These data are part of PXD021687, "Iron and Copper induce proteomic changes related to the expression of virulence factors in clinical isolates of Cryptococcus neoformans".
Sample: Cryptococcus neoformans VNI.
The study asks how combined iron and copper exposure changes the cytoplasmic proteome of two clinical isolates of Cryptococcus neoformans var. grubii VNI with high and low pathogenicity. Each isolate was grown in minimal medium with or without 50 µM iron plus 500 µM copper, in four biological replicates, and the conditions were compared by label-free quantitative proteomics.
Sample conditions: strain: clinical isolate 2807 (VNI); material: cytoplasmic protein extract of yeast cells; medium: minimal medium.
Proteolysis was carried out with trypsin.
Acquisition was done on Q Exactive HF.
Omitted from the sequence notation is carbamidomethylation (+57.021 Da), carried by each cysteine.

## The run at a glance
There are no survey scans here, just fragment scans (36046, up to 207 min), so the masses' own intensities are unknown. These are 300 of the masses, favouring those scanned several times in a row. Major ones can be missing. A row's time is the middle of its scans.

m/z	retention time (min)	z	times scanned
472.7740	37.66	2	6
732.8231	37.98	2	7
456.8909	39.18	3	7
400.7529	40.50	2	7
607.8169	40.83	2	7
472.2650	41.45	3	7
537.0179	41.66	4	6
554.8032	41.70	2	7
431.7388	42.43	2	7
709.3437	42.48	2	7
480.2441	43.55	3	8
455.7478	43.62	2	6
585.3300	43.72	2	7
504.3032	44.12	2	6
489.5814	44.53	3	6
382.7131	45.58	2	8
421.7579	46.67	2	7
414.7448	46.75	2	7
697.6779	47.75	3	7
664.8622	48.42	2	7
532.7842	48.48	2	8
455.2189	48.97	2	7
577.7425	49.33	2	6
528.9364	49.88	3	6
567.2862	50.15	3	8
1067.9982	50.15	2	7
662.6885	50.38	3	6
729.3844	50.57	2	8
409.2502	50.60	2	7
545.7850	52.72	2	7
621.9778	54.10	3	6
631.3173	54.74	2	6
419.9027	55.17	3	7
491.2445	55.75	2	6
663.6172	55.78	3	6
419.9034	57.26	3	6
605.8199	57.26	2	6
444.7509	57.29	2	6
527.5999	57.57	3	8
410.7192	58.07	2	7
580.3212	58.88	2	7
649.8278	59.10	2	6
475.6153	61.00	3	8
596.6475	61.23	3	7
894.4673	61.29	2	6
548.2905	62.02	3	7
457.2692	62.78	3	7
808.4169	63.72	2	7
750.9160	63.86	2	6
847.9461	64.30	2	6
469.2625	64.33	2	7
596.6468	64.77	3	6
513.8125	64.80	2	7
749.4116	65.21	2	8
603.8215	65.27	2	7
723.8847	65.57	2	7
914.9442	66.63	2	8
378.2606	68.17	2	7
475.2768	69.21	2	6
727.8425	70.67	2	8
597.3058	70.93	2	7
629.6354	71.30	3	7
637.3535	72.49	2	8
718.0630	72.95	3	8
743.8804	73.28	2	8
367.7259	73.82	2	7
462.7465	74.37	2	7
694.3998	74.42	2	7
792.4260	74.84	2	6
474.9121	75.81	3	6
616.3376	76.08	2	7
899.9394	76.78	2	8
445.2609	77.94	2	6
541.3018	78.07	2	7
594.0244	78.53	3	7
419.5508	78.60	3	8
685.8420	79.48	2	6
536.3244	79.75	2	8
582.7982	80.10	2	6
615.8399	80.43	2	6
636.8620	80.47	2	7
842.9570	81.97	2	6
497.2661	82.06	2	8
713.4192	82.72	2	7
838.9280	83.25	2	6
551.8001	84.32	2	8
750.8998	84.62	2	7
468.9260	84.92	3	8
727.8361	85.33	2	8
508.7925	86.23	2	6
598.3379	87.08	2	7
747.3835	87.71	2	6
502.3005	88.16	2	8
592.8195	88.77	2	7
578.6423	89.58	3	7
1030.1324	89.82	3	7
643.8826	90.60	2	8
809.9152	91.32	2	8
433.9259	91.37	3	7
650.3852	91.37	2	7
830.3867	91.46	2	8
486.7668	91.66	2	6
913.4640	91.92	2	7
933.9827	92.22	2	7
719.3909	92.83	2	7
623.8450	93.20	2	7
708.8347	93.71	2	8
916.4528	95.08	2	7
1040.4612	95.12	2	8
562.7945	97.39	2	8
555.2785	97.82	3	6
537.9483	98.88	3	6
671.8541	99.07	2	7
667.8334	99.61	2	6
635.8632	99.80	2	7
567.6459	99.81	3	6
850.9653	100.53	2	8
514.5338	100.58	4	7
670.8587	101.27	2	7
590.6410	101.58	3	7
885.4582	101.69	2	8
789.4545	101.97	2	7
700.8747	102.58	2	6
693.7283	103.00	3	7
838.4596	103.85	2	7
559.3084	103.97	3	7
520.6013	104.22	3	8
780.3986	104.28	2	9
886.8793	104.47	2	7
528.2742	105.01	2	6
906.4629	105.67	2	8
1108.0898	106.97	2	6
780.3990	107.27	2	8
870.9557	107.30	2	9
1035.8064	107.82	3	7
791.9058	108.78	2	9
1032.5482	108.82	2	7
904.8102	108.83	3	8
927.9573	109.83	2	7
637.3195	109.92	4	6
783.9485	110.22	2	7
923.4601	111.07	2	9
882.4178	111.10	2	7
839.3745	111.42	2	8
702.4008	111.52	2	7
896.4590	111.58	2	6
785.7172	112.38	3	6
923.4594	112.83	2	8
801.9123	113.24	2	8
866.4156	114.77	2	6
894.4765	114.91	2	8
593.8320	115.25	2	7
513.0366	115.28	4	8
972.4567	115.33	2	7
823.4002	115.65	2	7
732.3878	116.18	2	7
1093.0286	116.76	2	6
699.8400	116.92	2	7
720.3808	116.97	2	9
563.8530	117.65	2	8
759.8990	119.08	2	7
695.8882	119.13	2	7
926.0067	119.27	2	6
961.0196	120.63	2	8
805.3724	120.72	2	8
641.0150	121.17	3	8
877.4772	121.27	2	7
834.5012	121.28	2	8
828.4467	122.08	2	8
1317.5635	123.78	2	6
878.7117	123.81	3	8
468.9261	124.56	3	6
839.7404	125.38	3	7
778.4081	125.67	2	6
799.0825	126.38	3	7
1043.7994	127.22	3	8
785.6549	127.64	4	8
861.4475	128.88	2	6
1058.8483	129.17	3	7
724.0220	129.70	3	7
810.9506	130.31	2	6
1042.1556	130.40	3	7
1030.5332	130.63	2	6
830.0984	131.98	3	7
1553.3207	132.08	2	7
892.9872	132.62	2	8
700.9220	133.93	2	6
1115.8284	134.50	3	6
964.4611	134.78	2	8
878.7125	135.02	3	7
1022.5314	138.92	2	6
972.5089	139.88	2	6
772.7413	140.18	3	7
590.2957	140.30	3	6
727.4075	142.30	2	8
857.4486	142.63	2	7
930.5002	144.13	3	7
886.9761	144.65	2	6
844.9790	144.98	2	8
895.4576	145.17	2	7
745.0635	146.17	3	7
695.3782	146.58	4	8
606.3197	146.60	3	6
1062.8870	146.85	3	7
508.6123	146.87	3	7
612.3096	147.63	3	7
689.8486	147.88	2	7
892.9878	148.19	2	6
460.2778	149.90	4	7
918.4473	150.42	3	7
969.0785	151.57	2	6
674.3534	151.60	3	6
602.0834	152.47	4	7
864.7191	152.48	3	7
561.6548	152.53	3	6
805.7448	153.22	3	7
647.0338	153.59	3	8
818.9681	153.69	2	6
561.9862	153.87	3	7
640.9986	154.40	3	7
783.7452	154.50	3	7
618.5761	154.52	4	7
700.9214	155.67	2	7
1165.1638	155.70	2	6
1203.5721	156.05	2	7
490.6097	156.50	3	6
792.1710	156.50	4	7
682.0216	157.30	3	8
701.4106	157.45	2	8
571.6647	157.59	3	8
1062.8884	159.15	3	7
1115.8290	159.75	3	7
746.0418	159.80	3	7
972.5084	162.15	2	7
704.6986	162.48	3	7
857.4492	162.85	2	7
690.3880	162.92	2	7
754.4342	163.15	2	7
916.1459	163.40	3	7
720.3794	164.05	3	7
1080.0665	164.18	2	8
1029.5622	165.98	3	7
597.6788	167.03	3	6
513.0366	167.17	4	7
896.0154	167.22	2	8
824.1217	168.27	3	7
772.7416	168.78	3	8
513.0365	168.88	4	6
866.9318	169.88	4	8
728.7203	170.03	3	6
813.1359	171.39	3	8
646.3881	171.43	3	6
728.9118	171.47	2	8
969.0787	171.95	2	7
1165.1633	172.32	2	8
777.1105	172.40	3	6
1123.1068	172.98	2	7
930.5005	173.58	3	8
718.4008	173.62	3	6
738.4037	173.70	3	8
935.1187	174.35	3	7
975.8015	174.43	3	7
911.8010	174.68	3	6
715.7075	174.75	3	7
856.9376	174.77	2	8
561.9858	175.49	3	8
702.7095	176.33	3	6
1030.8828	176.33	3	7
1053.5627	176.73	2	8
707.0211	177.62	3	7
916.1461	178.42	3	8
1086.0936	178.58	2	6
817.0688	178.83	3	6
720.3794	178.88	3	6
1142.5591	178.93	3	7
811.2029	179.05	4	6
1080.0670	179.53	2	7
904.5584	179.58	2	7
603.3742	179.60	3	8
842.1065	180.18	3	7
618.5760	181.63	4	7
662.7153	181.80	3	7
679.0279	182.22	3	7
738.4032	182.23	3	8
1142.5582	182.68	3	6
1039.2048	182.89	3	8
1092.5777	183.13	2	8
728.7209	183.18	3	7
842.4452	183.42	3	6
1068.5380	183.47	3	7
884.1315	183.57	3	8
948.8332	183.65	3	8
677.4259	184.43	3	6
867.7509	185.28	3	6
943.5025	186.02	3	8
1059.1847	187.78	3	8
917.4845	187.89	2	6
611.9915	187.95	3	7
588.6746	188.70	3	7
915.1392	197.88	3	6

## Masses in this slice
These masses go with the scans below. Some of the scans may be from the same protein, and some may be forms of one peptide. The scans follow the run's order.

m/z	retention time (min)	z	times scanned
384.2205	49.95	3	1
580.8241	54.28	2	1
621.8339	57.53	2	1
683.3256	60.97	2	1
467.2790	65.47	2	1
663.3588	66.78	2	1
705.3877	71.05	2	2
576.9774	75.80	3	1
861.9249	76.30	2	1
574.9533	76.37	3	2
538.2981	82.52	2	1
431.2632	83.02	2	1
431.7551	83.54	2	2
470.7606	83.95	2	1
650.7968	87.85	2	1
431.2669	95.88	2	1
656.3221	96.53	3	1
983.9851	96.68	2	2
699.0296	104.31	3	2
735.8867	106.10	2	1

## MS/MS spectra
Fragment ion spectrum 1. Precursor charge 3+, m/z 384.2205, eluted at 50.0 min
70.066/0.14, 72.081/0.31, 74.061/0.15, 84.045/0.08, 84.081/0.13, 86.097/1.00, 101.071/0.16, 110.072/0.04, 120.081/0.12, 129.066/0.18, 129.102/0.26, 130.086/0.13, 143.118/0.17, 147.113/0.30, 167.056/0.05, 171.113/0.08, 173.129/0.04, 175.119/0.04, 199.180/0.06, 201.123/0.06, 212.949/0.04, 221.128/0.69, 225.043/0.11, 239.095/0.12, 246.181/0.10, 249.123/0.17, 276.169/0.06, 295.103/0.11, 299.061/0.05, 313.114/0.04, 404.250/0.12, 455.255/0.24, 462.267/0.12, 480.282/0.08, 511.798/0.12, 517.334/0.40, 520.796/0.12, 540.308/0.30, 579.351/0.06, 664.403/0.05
Peak labels:
immonium L/I: 86.10
immonium V: 72.08
y_10++: 540.31
y_1: 147.11
y_1-H2O: 129.10
y_8++: 455.26
b_2: 129.07
int GL-CO: 143.12
a_2: 101.07
y_1++: 74.06
y_1-NH3: 130.09
immonium K-NH3: 84.08
immonium F: 120.08
y_9++: 511.80
y_4-H2O: 462.27
y_2: 246.18
y_4: 480.28
int GL: 171.11
y_5: 579.35
int LS: 201.12
int LS-CO: 173.13
Match: AGLSDKVSFVK
Assignment confidence: 99%
From: Sterol 24-C-methyltransferase (CNAG_03819, J9VNP9)

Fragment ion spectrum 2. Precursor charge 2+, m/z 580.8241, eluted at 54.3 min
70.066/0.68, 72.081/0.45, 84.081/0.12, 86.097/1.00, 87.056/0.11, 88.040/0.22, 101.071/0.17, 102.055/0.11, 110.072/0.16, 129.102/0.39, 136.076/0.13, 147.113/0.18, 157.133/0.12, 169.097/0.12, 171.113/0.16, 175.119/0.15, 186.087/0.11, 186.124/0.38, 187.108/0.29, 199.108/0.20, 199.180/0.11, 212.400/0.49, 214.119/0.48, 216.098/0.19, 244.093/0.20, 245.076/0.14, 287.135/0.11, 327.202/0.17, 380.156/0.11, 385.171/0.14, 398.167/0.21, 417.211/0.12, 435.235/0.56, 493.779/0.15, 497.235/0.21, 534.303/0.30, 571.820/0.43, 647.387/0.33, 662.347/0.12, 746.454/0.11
Peak labels:
immonium L/I: 86.10
immonium P: 70.07
y_3: 435.24
immonium V: 72.08
p-H2O++: 571.82
y_5: 647.39
y_4: 534.30
b_4-NH3: 398.17
b_5-NH3: 497.24
a_1: 101.07
y_1: 175.12
immonium Y: 136.08
y_6: 746.45
b_2: 186.09
b_3: 287.14
Match: QGTQVIVPYR
Assignment confidence: 99%
From: NADH dehydrogenase (Ubiquinone) 1 alpha subcomplex 9 (CNAG_00978, J9VRC3)

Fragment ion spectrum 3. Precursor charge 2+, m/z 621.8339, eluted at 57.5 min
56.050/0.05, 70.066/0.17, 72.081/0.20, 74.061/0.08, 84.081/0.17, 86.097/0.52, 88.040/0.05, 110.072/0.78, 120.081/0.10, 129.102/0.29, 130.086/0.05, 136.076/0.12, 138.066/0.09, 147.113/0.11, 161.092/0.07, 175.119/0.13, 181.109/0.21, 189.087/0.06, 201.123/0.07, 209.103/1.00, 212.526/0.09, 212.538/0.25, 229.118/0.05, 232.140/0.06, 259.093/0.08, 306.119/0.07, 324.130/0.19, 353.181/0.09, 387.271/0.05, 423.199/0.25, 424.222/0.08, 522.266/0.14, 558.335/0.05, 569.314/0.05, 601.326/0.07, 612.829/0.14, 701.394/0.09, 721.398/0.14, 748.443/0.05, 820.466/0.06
Peak labels:
b_2: 209.10
immonium H: 110.07
immonium L/I: 86.10
b_4: 423.20
a_2: 181.11
immonium V: 72.08
b_3: 324.13
y_6: 721.40
p-H2O++: 612.83
b_5: 522.27
y_1: 175.12
immonium Y: 136.08
b_3-H2O: 306.12
y_2: 232.14
y_7: 820.47
immonium D: 88.04
y_5: 558.34
Match: HADVVYNLVGR
Assignment confidence: 99%
From: NADH dehydrogenase (Ubiquinone) 1 alpha subcomplex 9 (CNAG_00978, J9VRC3)

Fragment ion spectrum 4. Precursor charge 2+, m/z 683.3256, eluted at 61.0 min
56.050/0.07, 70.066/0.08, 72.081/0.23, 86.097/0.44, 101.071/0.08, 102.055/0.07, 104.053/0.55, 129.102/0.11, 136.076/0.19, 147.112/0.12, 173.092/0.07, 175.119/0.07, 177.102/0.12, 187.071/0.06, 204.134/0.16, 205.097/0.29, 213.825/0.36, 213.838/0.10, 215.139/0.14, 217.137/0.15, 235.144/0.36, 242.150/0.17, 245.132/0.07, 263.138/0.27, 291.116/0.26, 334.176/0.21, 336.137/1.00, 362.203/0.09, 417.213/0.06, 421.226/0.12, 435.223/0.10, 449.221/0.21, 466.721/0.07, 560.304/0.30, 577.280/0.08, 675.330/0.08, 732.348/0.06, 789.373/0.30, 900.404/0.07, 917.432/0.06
Peak labels:
b_3: 336.14
immonium M: 104.05
immonium L/I: 86.10
y_6: 560.30
y_9: 789.37
b_2: 205.10
b_4: 449.22
int IQ: 242.15
y_2: 204.13
int MI-CO: 217.14
y_1: 147.11
a_4: 421.23
a_2: 177.10
y_1-H2O: 129.10
y_4: 362.20
immonium Q: 101.07
y_7: 675.33
b_5: 577.28
immonium P: 70.07
int MI: 245.13
y_10-NH3: 900.40
y_10: 917.43
y_8: 732.35
Match: GFMIQGGDPTGTGK
Assignment confidence: 99%
From: Peptidyl-prolyl cis-trans isomerase (CNAG_02492, J9VLI1)

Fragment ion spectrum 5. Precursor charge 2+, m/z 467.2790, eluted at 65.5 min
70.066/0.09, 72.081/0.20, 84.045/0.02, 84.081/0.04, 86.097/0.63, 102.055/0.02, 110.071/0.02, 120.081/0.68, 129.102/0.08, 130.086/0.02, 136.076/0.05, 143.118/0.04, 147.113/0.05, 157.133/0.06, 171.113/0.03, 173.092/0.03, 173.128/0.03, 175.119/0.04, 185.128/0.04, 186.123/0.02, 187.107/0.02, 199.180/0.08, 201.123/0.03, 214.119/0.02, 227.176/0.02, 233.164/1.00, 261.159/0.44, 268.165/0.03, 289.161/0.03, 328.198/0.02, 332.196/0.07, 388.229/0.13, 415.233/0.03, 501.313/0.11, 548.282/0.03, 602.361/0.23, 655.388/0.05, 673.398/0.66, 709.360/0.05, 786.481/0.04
Peak labels:
a_2: 233.16
immonium F: 120.08
y_6: 673.40
immonium L/I: 86.10
b_2: 261.16
y_5: 602.36
immonium V: 72.08
y_3: 388.23
y_4: 501.31
b_3: 332.20
int LA-CO: 157.13
y_6-H2O: 655.39
y_1: 175.12
int LA: 185.13
y_7: 786.48
y_2: 289.16
int AT: 173.09
b_4-H2O: 415.23
y_6-H2O++: 328.20
int VN-CO: 186.12
int VN: 214.12
Match: FLATLVNR
Assignment confidence: 99%
From: NADH dehydrogenase (Ubiquinone) 1 alpha subcomplex 9 (CNAG_00978, J9VRC3)

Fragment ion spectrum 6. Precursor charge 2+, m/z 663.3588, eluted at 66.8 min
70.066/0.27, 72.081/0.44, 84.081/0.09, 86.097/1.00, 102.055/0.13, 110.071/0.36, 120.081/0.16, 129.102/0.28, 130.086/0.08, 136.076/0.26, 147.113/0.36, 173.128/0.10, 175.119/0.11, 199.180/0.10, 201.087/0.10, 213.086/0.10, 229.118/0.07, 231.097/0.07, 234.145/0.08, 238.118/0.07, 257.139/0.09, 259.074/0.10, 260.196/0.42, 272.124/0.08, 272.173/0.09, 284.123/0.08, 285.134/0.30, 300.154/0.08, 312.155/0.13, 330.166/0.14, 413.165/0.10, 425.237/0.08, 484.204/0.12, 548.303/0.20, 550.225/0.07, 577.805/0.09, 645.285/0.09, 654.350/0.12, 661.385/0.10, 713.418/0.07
Peak labels:
immonium L/I: 86.10
immonium V: 72.08
y_2: 260.20
y_1: 147.11
immonium H: 110.07
y_1-H2O: 129.10
b_3: 330.17
a_1: 102.06
b_3-H2O: 312.16
p-H2O++: 654.35
immonium K-NH3: 84.08
int VGD: 272.12
b_4-H2O: 425.24
y_1-NH3: 130.09
b_2: 229.12
Match: [Acetyl]-SVTLHTNVGDIK
Assignment confidence: 90%
From: Peptidyl-prolyl cis-trans isomerase (CNAG_02492, J9VLI1)

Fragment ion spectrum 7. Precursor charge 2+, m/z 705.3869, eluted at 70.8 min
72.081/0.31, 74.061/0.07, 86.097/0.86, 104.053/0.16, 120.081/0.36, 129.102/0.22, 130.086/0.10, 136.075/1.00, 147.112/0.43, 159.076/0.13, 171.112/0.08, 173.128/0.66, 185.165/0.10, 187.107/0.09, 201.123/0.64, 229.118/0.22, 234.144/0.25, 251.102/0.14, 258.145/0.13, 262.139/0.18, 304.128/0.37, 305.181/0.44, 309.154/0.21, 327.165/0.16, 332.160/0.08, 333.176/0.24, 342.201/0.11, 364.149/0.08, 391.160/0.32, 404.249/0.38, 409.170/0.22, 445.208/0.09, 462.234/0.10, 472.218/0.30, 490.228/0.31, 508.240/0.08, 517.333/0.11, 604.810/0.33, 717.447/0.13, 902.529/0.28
Peak labels:
immonium Y: 136.08
immonium L/I: 86.10
int SL-CO: 173.13
int SL: 201.12
y_3: 305.18
y_1: 147.11
y_4: 404.25
b_3-H2O: 304.13
b_4-H2O: 391.16
immonium V: 72.08
b_5-H2O: 490.23
y_9: 902.53
y_2: 234.14
y_1-H2O: 129.10
b_4: 409.17
int YS: 251.10
y_7: 717.45
int VAS: 258.15
b_2: 159.08
y_5: 517.33
y_1-NH3: 130.09
int SV: 187.11
int VA: 171.11
b_5: 508.24
immonium T: 74.06
Match: GTYSVGQSLIVASK
Assignment confidence: 99%
From: Sterol 24-C-methyltransferase (CNAG_03819, J9VNP9)

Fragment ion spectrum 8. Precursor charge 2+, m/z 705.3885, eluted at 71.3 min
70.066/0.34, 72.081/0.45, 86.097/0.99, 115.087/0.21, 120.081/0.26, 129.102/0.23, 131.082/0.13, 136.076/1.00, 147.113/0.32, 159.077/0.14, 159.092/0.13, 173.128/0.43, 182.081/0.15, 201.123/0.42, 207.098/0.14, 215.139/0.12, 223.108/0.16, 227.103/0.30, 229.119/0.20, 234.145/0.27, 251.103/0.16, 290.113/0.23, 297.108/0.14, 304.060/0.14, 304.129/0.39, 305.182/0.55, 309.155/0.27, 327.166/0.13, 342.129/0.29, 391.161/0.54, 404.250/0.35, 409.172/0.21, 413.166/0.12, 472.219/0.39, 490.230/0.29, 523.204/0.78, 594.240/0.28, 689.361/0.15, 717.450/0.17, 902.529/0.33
Same precursor as scan 7. Shared peaks include scan 7's b_2, b_4, y_1, y_2, y_3, y_4, y_7 and y_9.
Peak labels:
immonium Y: 136.08
immonium L/I: 86.10
y_3: 305.18
b_4-H2O: 391.16
immonium V: 72.08
int SL-CO: 173.13
int SL: 201.12
b_3-H2O: 304.13
y_4: 404.25
y_9: 902.53
y_1: 147.11
b_5-H2O: 490.23
y_2: 234.15
y_1-H2O: 129.10
b_4: 409.17
y_7: 717.45
int YS: 251.10
int YS-CO: 223.11
b_2: 159.08
a_2: 131.08
Match: GTYSVGQSLIVASK
Assignment confidence: 99%
From: Sterol 24-C-methyltransferase (CNAG_03819, J9VNP9)

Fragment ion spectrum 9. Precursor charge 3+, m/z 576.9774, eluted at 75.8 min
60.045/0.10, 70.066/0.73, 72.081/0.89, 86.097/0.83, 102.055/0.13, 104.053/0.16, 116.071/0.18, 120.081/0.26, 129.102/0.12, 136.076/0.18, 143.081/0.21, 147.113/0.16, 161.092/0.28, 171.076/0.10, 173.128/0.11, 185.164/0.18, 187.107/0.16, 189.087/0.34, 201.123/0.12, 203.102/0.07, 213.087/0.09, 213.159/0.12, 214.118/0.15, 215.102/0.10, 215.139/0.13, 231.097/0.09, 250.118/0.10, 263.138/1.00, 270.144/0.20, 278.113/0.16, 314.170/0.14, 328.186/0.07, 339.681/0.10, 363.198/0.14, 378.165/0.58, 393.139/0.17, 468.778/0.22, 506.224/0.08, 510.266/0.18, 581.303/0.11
Peak labels:
immonium V: 72.08
immonium L/I: 86.10
immonium P: 70.07
b_2: 189.09
a_2: 161.09
y_8++: 468.78
b_3-H2O: 270.14
immonium Y: 136.08
int NYD: 393.14
y_1: 147.11
int NY: 278.11
int VN: 214.12
immonium E: 102.06
y_1-H2O: 129.10
int TV: 201.12
int TV-CO: 173.13
b_2-H2O: 171.08
a_1: 60.05
int NY-CO: 250.12
int ET: 231.10
int ET-H2O: 213.09
int NYDL: 506.22
int ET-CO: 203.10
Match: STVNYDLPVETHIIK
Assignment confidence: 60%
From: NADH dehydrogenase (Ubiquinone) 1 alpha subcomplex 9 (CNAG_00978, J9VRC3), if the peptide is right

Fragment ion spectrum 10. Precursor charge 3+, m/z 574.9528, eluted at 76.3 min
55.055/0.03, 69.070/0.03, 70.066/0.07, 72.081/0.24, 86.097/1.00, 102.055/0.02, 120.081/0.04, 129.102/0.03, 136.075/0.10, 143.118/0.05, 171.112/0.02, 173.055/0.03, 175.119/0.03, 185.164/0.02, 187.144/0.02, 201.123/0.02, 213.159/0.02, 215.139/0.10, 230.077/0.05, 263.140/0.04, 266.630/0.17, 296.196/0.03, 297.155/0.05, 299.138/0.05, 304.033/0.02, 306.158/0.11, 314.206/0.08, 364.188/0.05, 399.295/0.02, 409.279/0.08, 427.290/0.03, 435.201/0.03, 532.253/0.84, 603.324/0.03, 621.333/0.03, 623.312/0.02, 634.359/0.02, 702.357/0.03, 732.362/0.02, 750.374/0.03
Peak labels:
immonium L/I: 86.10
y_4: 532.25
immonium V: 72.08
y_4++: 266.63
y_2: 306.16
a_2: 215.14
immonium P: 70.07
int GDG: 230.08
int GI-CO: 143.12
b_7: 750.37
int GD: 173.06
b_6-H2O: 603.32
y_3: 435.20
b_6: 621.33
y_1: 175.12
y_6: 702.36
a_1: 102.06
b_7-H2O: 732.36
int GI: 171.11
Match: EIAHGIEVGDGIPEMR
Assignment confidence: 90%
From: Sterol 24-C-methyltransferase (CNAG_03819, J9VNP9)

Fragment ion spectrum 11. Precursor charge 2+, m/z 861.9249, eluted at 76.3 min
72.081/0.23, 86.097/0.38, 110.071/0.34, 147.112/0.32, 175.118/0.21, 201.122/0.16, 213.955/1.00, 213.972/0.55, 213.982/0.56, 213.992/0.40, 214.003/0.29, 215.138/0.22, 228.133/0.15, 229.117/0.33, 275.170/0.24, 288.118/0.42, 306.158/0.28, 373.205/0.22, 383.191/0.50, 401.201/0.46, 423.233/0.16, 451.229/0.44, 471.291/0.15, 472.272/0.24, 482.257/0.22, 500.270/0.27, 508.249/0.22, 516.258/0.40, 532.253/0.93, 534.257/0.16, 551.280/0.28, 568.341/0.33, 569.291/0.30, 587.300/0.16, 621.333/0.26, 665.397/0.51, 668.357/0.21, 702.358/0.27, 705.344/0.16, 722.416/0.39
Same neutral mass as scan 10, at another charge and at about the same time. The peaks in common include scan 10's b_6, y_1, y_2, y_4 and y_6.
Peak labels:
y_4: 532.25
int DGIP: 383.19
b_4: 451.23
immonium L/I: 86.10
immonium H: 110.07
y_2: 306.16
y_6: 702.36
b_6: 621.33
immonium V: 72.08
a_2: 215.14
b_5: 508.25
y_1: 175.12
b_12-H2O++: 587.30
a_4: 423.23
y_13++: 705.34
Match: EIAHGIEVGDGIPEMR
Assignment confidence: 99%
From: Sterol 24-C-methyltransferase (CNAG_03819, J9VNP9)
Likely also present: GETIVSVSVEGPPPVQK (2+), giving y_1 147.11, y_2 275.17, b_3 288.12, b_4 401.20, y_4 471.29, b_5 500.27, y_5 568.34, y_6 665.40, y_7 722.42

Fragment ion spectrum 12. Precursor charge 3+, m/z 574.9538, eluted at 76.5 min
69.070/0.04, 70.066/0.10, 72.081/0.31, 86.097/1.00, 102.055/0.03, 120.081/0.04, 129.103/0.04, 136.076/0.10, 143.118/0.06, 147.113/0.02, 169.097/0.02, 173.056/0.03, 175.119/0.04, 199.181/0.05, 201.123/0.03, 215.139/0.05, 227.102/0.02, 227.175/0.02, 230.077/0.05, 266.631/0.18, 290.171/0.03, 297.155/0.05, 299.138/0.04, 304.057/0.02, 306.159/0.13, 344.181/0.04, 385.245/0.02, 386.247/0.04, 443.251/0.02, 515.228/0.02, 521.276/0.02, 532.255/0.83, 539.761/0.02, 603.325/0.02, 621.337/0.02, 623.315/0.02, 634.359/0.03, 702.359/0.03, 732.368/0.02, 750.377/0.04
The same precursor as scan 10 and at about the same time. Recurring here: scan 10's b_6, b_7, y_1, y_2, y_4, y_4++ and y_6.
Peak labels:
immonium L/I: 86.10
y_4: 532.26
immonium V: 72.08
y_4++: 266.63
y_2: 306.16
immonium P: 70.07
int GDG: 230.08
a_2: 215.14
b_7: 750.38
y_1: 175.12
a_1: 102.06
y_6: 702.36
int GD: 173.06
b_7-H2O: 732.37
b_6-H2O: 603.33
b_6: 621.34
y_4-NH3: 515.23
b_11++: 539.76
int PE: 227.10
Match: EIAHGIEVGDGIPEMR
Assignment confidence: 90%
From: Sterol 24-C-methyltransferase (CNAG_03819, J9VNP9)

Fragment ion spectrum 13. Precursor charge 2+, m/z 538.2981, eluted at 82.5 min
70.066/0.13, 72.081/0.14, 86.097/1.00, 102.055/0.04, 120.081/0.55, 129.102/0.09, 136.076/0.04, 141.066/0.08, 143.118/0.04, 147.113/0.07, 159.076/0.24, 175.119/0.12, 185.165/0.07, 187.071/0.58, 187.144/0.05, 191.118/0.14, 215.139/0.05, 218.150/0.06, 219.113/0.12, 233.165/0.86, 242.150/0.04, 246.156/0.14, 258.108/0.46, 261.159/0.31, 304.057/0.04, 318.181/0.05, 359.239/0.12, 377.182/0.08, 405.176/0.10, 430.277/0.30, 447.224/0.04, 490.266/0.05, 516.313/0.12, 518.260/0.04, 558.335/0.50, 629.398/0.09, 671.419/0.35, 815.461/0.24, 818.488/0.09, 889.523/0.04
Peak labels:
immonium L/I: 86.10
b_2: 187.07
immonium F: 120.08
y_5: 558.34
b_3: 258.11
y_6: 671.42
y_4: 430.28
a_2: 159.08
y_2: 246.16
int AF-CO: 191.12
int AF: 219.11
y_1: 175.12
y_3: 359.24
b_4: 405.18
y_7: 818.49
a_4: 377.18
a_5: 490.27
b_5: 518.26
immonium E: 102.06
y_8: 889.52
int LQ: 242.15
Match: GEAFLQALAR
Assignment confidence: 99%
From: Sterol 24-C-methyltransferase (CNAG_03819, J9VNP9)
Likely also present: LFGELGQIAK (2+), giving y_1 147.11, y_2 218.15, b_2 261.16, b_3 318.18, b_4 447.22, y_5 516.31, y_6 629.40, y_8 815.46

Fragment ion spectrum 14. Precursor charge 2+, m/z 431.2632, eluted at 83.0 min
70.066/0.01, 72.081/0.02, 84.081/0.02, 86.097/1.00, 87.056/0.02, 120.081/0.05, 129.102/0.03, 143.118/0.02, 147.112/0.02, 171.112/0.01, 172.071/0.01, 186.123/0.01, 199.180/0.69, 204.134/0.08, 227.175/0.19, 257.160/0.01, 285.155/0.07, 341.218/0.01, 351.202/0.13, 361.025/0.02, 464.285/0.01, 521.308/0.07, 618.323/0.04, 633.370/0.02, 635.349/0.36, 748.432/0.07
Peak labels:
immonium L/I: 86.10
a_2: 199.18
y_6: 635.35
b_2: 227.18
y_3: 351.20
y_2: 204.13
int LNG: 285.16
y_5: 521.31
y_7: 748.43
immonium F: 120.08
y_6-NH3: 618.32
y_1-H2O: 129.10
y_1: 147.11
int GL-CO: 143.12
immonium N: 87.06
immonium K-NH3: 84.08
y_4: 464.29
int NG: 172.07
y_2-H2O: 186.12
b_3: 341.22
int GL: 171.11
Match: LLNGLFGK
Assignment confidence: 99%
From: ADP-ribosylation factor (CNAG_03251, J9VPU1)

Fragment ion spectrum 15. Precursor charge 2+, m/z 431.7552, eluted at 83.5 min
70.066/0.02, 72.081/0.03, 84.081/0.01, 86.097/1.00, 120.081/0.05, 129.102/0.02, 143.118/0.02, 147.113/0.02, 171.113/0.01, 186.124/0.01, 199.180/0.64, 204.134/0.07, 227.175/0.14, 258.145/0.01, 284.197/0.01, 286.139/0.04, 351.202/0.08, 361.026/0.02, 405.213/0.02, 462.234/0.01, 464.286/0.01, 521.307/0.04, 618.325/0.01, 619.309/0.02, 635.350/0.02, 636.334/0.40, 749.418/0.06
Relative to scan 14, this peptide measures about 0.98 Da heavier. Shared peaks include scan 14's b_2, y_1, y_2, y_3, y_4 and y_5. Shifted by that mass: that scan's y_6 to 636.33, y_7 to 749.42.
Peak labels:
immonium L/I: 86.10
a_2: 199.18
y_6: 636.33
b_2: 227.18
y_3: 351.20
y_2: 204.13
y_7: 749.42
immonium F: 120.08
y_5: 521.31
int LN[Deamidated]G: 286.14
y_1-H2O: 129.10
y_1: 147.11
y_6-NH3: 619.31
int GL-CO: 143.12
int GL: 171.11
immonium K-NH3: 84.08
y_4: 464.29
y_2-H2O: 186.12
Match: LLN[Deamidated]GLFGK
Assignment confidence: 99%
From: ADP-ribosylation factor (CNAG_03251, J9VPU1)

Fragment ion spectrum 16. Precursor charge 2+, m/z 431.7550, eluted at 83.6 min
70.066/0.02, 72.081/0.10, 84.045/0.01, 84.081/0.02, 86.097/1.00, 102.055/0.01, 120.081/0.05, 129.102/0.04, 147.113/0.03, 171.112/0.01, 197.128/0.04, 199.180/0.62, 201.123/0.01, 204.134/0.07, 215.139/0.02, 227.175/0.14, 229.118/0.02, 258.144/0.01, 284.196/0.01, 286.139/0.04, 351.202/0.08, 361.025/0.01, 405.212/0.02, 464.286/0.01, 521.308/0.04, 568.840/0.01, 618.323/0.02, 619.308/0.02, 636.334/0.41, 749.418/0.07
The same precursor as scan 15 and at about the same time. The peaks in common include scan 15's b_2, y_1, y_2, y_3, y_4, y_5, y_6 and y_7.
Peak labels:
immonium L/I: 86.10
a_2: 199.18
y_6: 636.33
b_2: 227.18
y_3: 351.20
y_2: 204.13
y_7: 749.42
immonium F: 120.08
y_5: 521.31
int LN[Deamidated]G: 286.14
y_1-H2O: 129.10
y_1: 147.11
immonium K-NH3: 84.08
y_6-NH3: 619.31
int LN[Deamidated]: 229.12
int LN[Deamidated]-CO: 201.12
int GL: 171.11
y_4: 464.29
Match: LLN[Deamidated]GLFGK
Assignment confidence: 99%
From: ADP-ribosylation factor (CNAG_03251, J9VPU1)

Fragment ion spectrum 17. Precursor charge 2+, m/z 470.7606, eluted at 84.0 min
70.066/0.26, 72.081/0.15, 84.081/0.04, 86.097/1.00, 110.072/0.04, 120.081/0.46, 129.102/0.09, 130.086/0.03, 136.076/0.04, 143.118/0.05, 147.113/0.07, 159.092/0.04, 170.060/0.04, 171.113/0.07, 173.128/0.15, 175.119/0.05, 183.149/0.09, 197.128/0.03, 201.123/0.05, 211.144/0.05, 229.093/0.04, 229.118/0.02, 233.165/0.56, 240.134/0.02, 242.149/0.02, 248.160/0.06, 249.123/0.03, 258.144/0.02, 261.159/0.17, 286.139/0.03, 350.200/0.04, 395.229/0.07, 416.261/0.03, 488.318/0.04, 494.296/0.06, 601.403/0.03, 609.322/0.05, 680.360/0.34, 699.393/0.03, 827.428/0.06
Peak labels:
immonium L/I: 86.10
a_2: 233.17
immonium F: 120.08
y_6: 680.36
b_2: 261.16
immonium V: 72.08
y_1-H2O: 129.10
y_1: 147.11
y_3: 395.23
y_7: 827.43
y_2: 248.16
y_4: 494.30
y_5: 609.32
immonium K-NH3: 84.08
int FT: 249.12
int ADV: 286.14
y_1-NH3: 130.09
Match: LFADVFTK
Assignment confidence: 99%
From: Serine/threonine-protein phosphatase (CNAG_01496, J9VTC0)

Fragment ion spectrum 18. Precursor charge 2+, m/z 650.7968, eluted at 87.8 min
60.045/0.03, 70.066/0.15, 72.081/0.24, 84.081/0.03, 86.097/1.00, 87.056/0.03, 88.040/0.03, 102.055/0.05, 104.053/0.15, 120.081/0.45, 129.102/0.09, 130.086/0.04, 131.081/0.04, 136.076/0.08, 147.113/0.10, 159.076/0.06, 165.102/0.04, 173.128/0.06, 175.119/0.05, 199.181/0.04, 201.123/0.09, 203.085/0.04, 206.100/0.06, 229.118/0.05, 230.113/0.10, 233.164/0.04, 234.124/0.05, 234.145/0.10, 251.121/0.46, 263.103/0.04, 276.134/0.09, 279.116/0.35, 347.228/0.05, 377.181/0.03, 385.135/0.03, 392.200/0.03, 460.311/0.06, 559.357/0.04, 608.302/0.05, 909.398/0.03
Peak labels:
immonium L/I: 86.10
a_2: 251.12
immonium F: 120.08
b_2: 279.12
immonium M: 104.05
y_1: 147.11
y_1-H2O: 129.10
int ID-CO: 201.12
int ID: 229.12
y_6: 608.30
y_1-NH3: 130.09
immonium D: 88.04
immonium K-NH3: 84.08
b_3: 392.20
y_9: 909.40
Match: MFIDDAGADAFK
Assignment confidence: 90%
From: NADH dehydrogenase (Ubiquinone) 1 alpha subcomplex 9 (CNAG_00978, J9VRC3)

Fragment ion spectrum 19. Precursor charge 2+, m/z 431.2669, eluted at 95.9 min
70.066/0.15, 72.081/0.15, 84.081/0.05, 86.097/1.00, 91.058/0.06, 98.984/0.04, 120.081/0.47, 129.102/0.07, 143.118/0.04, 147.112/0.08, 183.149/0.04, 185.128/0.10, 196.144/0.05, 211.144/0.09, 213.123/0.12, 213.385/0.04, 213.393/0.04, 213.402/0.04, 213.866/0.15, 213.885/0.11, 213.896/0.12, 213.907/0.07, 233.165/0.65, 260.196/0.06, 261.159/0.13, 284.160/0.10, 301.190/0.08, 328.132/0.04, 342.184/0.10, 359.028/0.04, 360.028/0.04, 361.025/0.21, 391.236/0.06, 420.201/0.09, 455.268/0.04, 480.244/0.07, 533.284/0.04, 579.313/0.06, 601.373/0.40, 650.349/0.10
Peak labels:
immonium L/I: 86.10
a_2: 233.17
immonium F: 120.08
y_5: 601.37
immonium P: 70.07
b_2: 261.16
int PLM: 342.18
int PL: 211.14
y_5++: 301.19
y_1: 147.11
y_1-H2O: 129.10
y_3: 391.24
y_2: 260.20
immonium K-NH3: 84.08
int PLML: 455.27
int PL-CO: 183.15
Match: LFPLMLK
Assignment confidence: 85%
From: Scavenger mRNA-decapping enzyme DcpS (CNAG_06359, J9VVV5)

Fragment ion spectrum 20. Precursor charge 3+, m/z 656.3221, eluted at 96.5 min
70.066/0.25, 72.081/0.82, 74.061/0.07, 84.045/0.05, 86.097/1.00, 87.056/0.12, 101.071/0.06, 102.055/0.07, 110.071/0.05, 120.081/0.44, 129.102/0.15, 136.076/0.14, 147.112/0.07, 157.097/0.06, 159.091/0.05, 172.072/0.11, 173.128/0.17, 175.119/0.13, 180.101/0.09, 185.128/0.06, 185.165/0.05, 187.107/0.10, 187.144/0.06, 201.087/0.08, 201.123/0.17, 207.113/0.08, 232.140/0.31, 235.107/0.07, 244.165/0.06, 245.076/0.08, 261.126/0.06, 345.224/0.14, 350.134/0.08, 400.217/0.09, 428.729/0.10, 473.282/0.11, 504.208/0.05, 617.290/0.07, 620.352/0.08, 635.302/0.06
Peak labels:
immonium L/I: 86.10
immonium V: 72.08
immonium F: 120.08
y_2: 232.14
int VG-CO: 129.10
y_3: 345.22
y_1: 175.12
immonium N: 87.06
y_4: 473.28
b_3: 350.13
y_5: 620.35
a_2: 207.11
immonium T: 74.06
b_2: 235.11
int VG: 157.10
immonium Q: 101.07
b_6: 635.30
b_5-H2O: 504.21
immonium Q-NH3: 84.05
Match: FSDATIVGVNNNDFQIGR
Assignment confidence: 90%
From: Sterol 24-C-methyltransferase (CNAG_03819, J9VNP9)

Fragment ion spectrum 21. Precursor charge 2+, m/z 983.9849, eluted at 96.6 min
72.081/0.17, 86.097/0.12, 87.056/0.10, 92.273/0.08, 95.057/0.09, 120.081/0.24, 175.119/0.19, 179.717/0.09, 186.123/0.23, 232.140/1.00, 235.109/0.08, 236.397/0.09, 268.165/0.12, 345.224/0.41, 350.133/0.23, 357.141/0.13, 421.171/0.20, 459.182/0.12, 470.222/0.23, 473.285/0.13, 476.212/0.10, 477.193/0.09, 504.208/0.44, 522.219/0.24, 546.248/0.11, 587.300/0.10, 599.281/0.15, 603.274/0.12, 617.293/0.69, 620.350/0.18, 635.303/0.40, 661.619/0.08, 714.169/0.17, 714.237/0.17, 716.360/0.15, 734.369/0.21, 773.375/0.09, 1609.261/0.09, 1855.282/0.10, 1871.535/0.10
The same neutral mass as scan 20, at another charge and at about the same time. The peaks in common include that scan's b_2, b_3, b_6, y_1, y_2, y_3, y_4 and y_5.
Peak labels:
y_2: 232.14
b_5-H2O: 504.21
y_3: 345.22
b_6: 635.30
b_5: 522.22
immonium F: 120.08
b_3: 350.13
b_7: 734.37
b_4: 421.17
y_1: 175.12
y_5: 620.35
immonium V: 72.08
b_7-H2O: 716.36
y_4: 473.29
immonium L/I: 86.10
immonium N: 87.06
b_8-H2O: 773.38
b_2: 235.11
Match: FSDATIVGVNNNDFQIGR
Assignment confidence: 99%
From: Sterol 24-C-methyltransferase (CNAG_03819, J9VNP9)

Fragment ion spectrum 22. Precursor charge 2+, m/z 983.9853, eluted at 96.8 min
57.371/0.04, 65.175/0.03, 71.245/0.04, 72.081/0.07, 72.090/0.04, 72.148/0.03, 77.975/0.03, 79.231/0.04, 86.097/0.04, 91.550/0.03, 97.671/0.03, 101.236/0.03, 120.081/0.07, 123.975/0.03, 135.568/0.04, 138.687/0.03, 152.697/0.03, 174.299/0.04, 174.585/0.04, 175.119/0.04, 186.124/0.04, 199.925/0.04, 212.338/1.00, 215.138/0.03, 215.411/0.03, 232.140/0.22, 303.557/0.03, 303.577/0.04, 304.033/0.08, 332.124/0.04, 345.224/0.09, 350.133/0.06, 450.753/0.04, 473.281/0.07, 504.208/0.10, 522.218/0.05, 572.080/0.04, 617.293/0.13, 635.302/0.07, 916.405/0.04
The same precursor as scan 21 and at about the same time. Shared peaks include that scan's b_3, b_5, b_6, y_1, y_2, y_3 and y_4.
Peak labels:
y_2: 232.14
b_5-H2O: 504.21
y_3: 345.22
y_4: 473.28
immonium F: 120.08
b_6: 635.30
immonium V: 72.08
b_3: 350.13
b_5: 522.22
immonium L/I: 86.10
y_1: 175.12
b_3-H2O: 332.12
Match: FSDATIVGVNNNDFQIGR
Assignment confidence: 90%
From: Sterol 24-C-methyltransferase (CNAG_03819, J9VNP9)

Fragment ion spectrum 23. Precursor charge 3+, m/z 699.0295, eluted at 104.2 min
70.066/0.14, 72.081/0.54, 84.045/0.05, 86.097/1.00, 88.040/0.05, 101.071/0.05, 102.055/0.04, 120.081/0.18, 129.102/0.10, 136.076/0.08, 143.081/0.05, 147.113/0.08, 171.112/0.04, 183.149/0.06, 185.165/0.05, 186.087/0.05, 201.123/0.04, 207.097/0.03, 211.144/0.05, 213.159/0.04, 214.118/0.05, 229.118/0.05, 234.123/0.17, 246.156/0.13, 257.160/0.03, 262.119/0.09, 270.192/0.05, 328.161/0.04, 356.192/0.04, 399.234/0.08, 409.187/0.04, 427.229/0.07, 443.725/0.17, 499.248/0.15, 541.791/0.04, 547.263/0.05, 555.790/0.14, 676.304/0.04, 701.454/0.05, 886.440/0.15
Peak labels:
immonium L/I: 86.10
immonium V: 72.08
y_7++: 443.73
y_7: 886.44
b_9++: 499.25
immonium P: 70.07
b_10++: 555.79
y_2: 246.16
int PL-CO: 183.15
int IV-CO: 185.17
b_2: 270.19
immonium Q: 101.07
immonium D: 88.04
int PL: 211.14
int GQ: 186.09
int DL: 229.12
immonium E-H2O: 84.05
y_4: 547.26
immonium E: 102.06
int IV: 213.16
y_5: 676.30
int DL-CO: 201.12
int LG: 171.11
Match: LRPCGDLGQIVPLEWDAR
Assignment confidence: 90%
From: NADH dehydrogenase (Ubiquinone) 1 alpha subcomplex 9 (CNAG_00978, J9VRC3)
Likely also present: AAAGGVGLVLTQIVK (2+), giving b_2 143.08, y_1 147.11, b_3 214.12, b_5 328.16, b_6 427.23, y_6 701.45

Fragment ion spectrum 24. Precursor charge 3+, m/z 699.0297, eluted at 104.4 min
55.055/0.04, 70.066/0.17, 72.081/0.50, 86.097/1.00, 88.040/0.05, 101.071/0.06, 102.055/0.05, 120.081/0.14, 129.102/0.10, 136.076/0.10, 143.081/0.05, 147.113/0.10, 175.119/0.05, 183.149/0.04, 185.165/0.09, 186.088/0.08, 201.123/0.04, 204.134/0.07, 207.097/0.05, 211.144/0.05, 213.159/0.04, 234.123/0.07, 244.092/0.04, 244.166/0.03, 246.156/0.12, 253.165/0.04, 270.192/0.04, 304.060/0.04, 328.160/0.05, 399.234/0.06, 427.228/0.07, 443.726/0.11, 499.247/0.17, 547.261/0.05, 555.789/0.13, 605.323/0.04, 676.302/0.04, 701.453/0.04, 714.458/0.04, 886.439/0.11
The same precursor as scan 23 and at about the same time. Shared peaks include that scan's b_2, b_9++, b_10++, y_2, y_4, y_5, y_7 and y_7++.
Peak labels:
immonium L/I: 86.10
immonium V: 72.08
immonium P: 70.07
b_9++: 499.25
b_10++: 555.79
y_2: 246.16
y_7++: 443.73
y_7: 886.44
int IV-CO: 185.17
int GQ: 186.09
immonium Q: 101.07
immonium E: 102.06
int PL: 211.14
y_4: 547.26
immonium D: 88.04
y_1: 175.12
b_2: 270.19
int PL-CO: 183.15
int IV: 213.16
b_2-NH3: 253.17
y_5: 676.30
b_11++: 605.32
Match: LRPCGDLGQIVPLEWDAR
Assignment confidence: 90%
From: NADH dehydrogenase (Ubiquinone) 1 alpha subcomplex 9 (CNAG_00978, J9VRC3)

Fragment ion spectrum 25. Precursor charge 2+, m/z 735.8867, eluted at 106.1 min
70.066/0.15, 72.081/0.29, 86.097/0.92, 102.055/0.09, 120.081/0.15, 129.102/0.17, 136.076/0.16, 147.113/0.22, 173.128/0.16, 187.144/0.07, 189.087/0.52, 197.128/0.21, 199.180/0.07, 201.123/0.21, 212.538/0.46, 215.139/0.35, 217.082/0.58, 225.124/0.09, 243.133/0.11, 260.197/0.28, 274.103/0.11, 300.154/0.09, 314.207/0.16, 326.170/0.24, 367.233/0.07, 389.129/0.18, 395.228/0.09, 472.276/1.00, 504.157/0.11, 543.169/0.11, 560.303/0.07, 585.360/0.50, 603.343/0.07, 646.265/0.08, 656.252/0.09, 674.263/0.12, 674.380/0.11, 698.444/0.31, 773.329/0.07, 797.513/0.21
Peak labels:
y_4: 472.28
immonium L/I: 86.10
b_2: 217.08
a_2: 189.09
y_5: 585.36
y_6: 698.44
immonium V: 72.08
y_2: 260.20
int LPD: 326.17
y_1: 147.11
y_7: 797.51
b_4: 389.13
y_1-H2O: 129.10
immonium P: 70.07
b_7: 674.26
b_6-H2O: 543.17
b_3: 274.10
b_5: 504.16
b_7-H2O: 656.25
immonium E: 102.06
a_7: 646.27
b_8: 773.33
Match: SEGDDGLVILPDLK
Assignment confidence: 99%
From: Scavenger mRNA-decapping enzyme DcpS (CNAG_06359, J9VVV5)

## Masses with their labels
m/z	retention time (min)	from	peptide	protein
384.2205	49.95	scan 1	AGLSDKVSFVK	Sterol 24-C-methyltransferase (J9VNP9)
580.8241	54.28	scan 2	QGTQVIVPYR	NADH dehydrogenase (Ubiquinone) 1 alpha subcomplex 9 (J9VRC3)
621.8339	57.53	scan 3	HADVVYNLVGR	NADH dehydrogenase (Ubiquinone) 1 alpha subcomplex 9 (J9VRC3)
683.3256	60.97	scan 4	GFMIQGGDPTGTGK	Peptidyl-prolyl cis-trans isomerase (J9VLI1)
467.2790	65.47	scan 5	FLATLVNR	NADH dehydrogenase (Ubiquinone) 1 alpha subcomplex 9 (J9VRC3)
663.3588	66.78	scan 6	[Acetyl]-SVTLHTNVGDIK	Peptidyl-prolyl cis-trans isomerase (J9VLI1)
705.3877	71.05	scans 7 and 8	GTYSVGQSLIVASK	Sterol 24-C-methyltransferase (J9VNP9)
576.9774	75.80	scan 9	STVNYDLPVETHIIK (uncertain)	NADH dehydrogenase (Ubiquinone) 1 alpha subcomplex 9 (J9VRC3), if the peptide is right
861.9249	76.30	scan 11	EIAHGIEVGDGIPEMR	Sterol 24-C-methyltransferase (J9VNP9)
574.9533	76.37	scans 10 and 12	EIAHGIEVGDGIPEMR	Sterol 24-C-methyltransferase (J9VNP9)
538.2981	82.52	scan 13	GEAFLQALAR	Sterol 24-C-methyltransferase (J9VNP9)
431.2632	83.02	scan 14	LLNGLFGK	ADP-ribosylation factor (J9VPU1)
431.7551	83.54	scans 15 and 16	LLN[Deamidated]GLFGK	ADP-ribosylation factor (J9VPU1)
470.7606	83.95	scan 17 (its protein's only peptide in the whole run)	LFADVFTK	Serine/threonine-protein phosphatase (J9VTC0) (rests on one peptide)
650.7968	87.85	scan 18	MFIDDAGADAFK	NADH dehydrogenase (Ubiquinone) 1 alpha subcomplex 9 (J9VRC3)
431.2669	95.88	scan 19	LFPLMLK	Scavenger mRNA-decapping enzyme DcpS (J9VVV5)
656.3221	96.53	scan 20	FSDATIVGVNNNDFQIGR	Sterol 24-C-methyltransferase (J9VNP9)
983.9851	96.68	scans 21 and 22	FSDATIVGVNNNDFQIGR	Sterol 24-C-methyltransferase (J9VNP9)
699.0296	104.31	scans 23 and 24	LRPCGDLGQIVPLEWDAR	NADH dehydrogenase (Ubiquinone) 1 alpha subcomplex 9 (J9VRC3)
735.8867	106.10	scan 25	SEGDDGLVILPDLK	Scavenger mRNA-decapping enzyme DcpS (J9VVV5)

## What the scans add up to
- Scans 1, 7, 8, 10, 11, 12, 13, 20, 21 and 22: 5 peptides of Sterol 24-C-methyltransferase (CNAG_03819, J9VNP9). These scans cover residues 68-77, 111-128, 136-146, 213-228 and 306-319 of its 343 residues.
- Scans 2, 3, 5, 18, 23 and 24: 5 peptides of NADH dehydrogenase (Ubiquinone) 1 alpha subcomplex 9 (CNAG_00978, J9VRC3). These scans cover residues 83-92, 100-117, 128-138, 304-311 and 326-337 of its 411 residues. Scan 9 may belong here too.
- Scans 4 and 6: 2 peptides of Peptidyl-prolyl cis-trans isomerase (CNAG_02492, J9VLI1). These scans cover residues 2-13 and 48-61 of its 167 residues.
- Scans 19 and 25: 2 peptides of Scavenger mRNA-decapping enzyme DcpS (CNAG_06359, J9VVV5). These scans cover residues 161-174 and 299-305 of its 359 residues.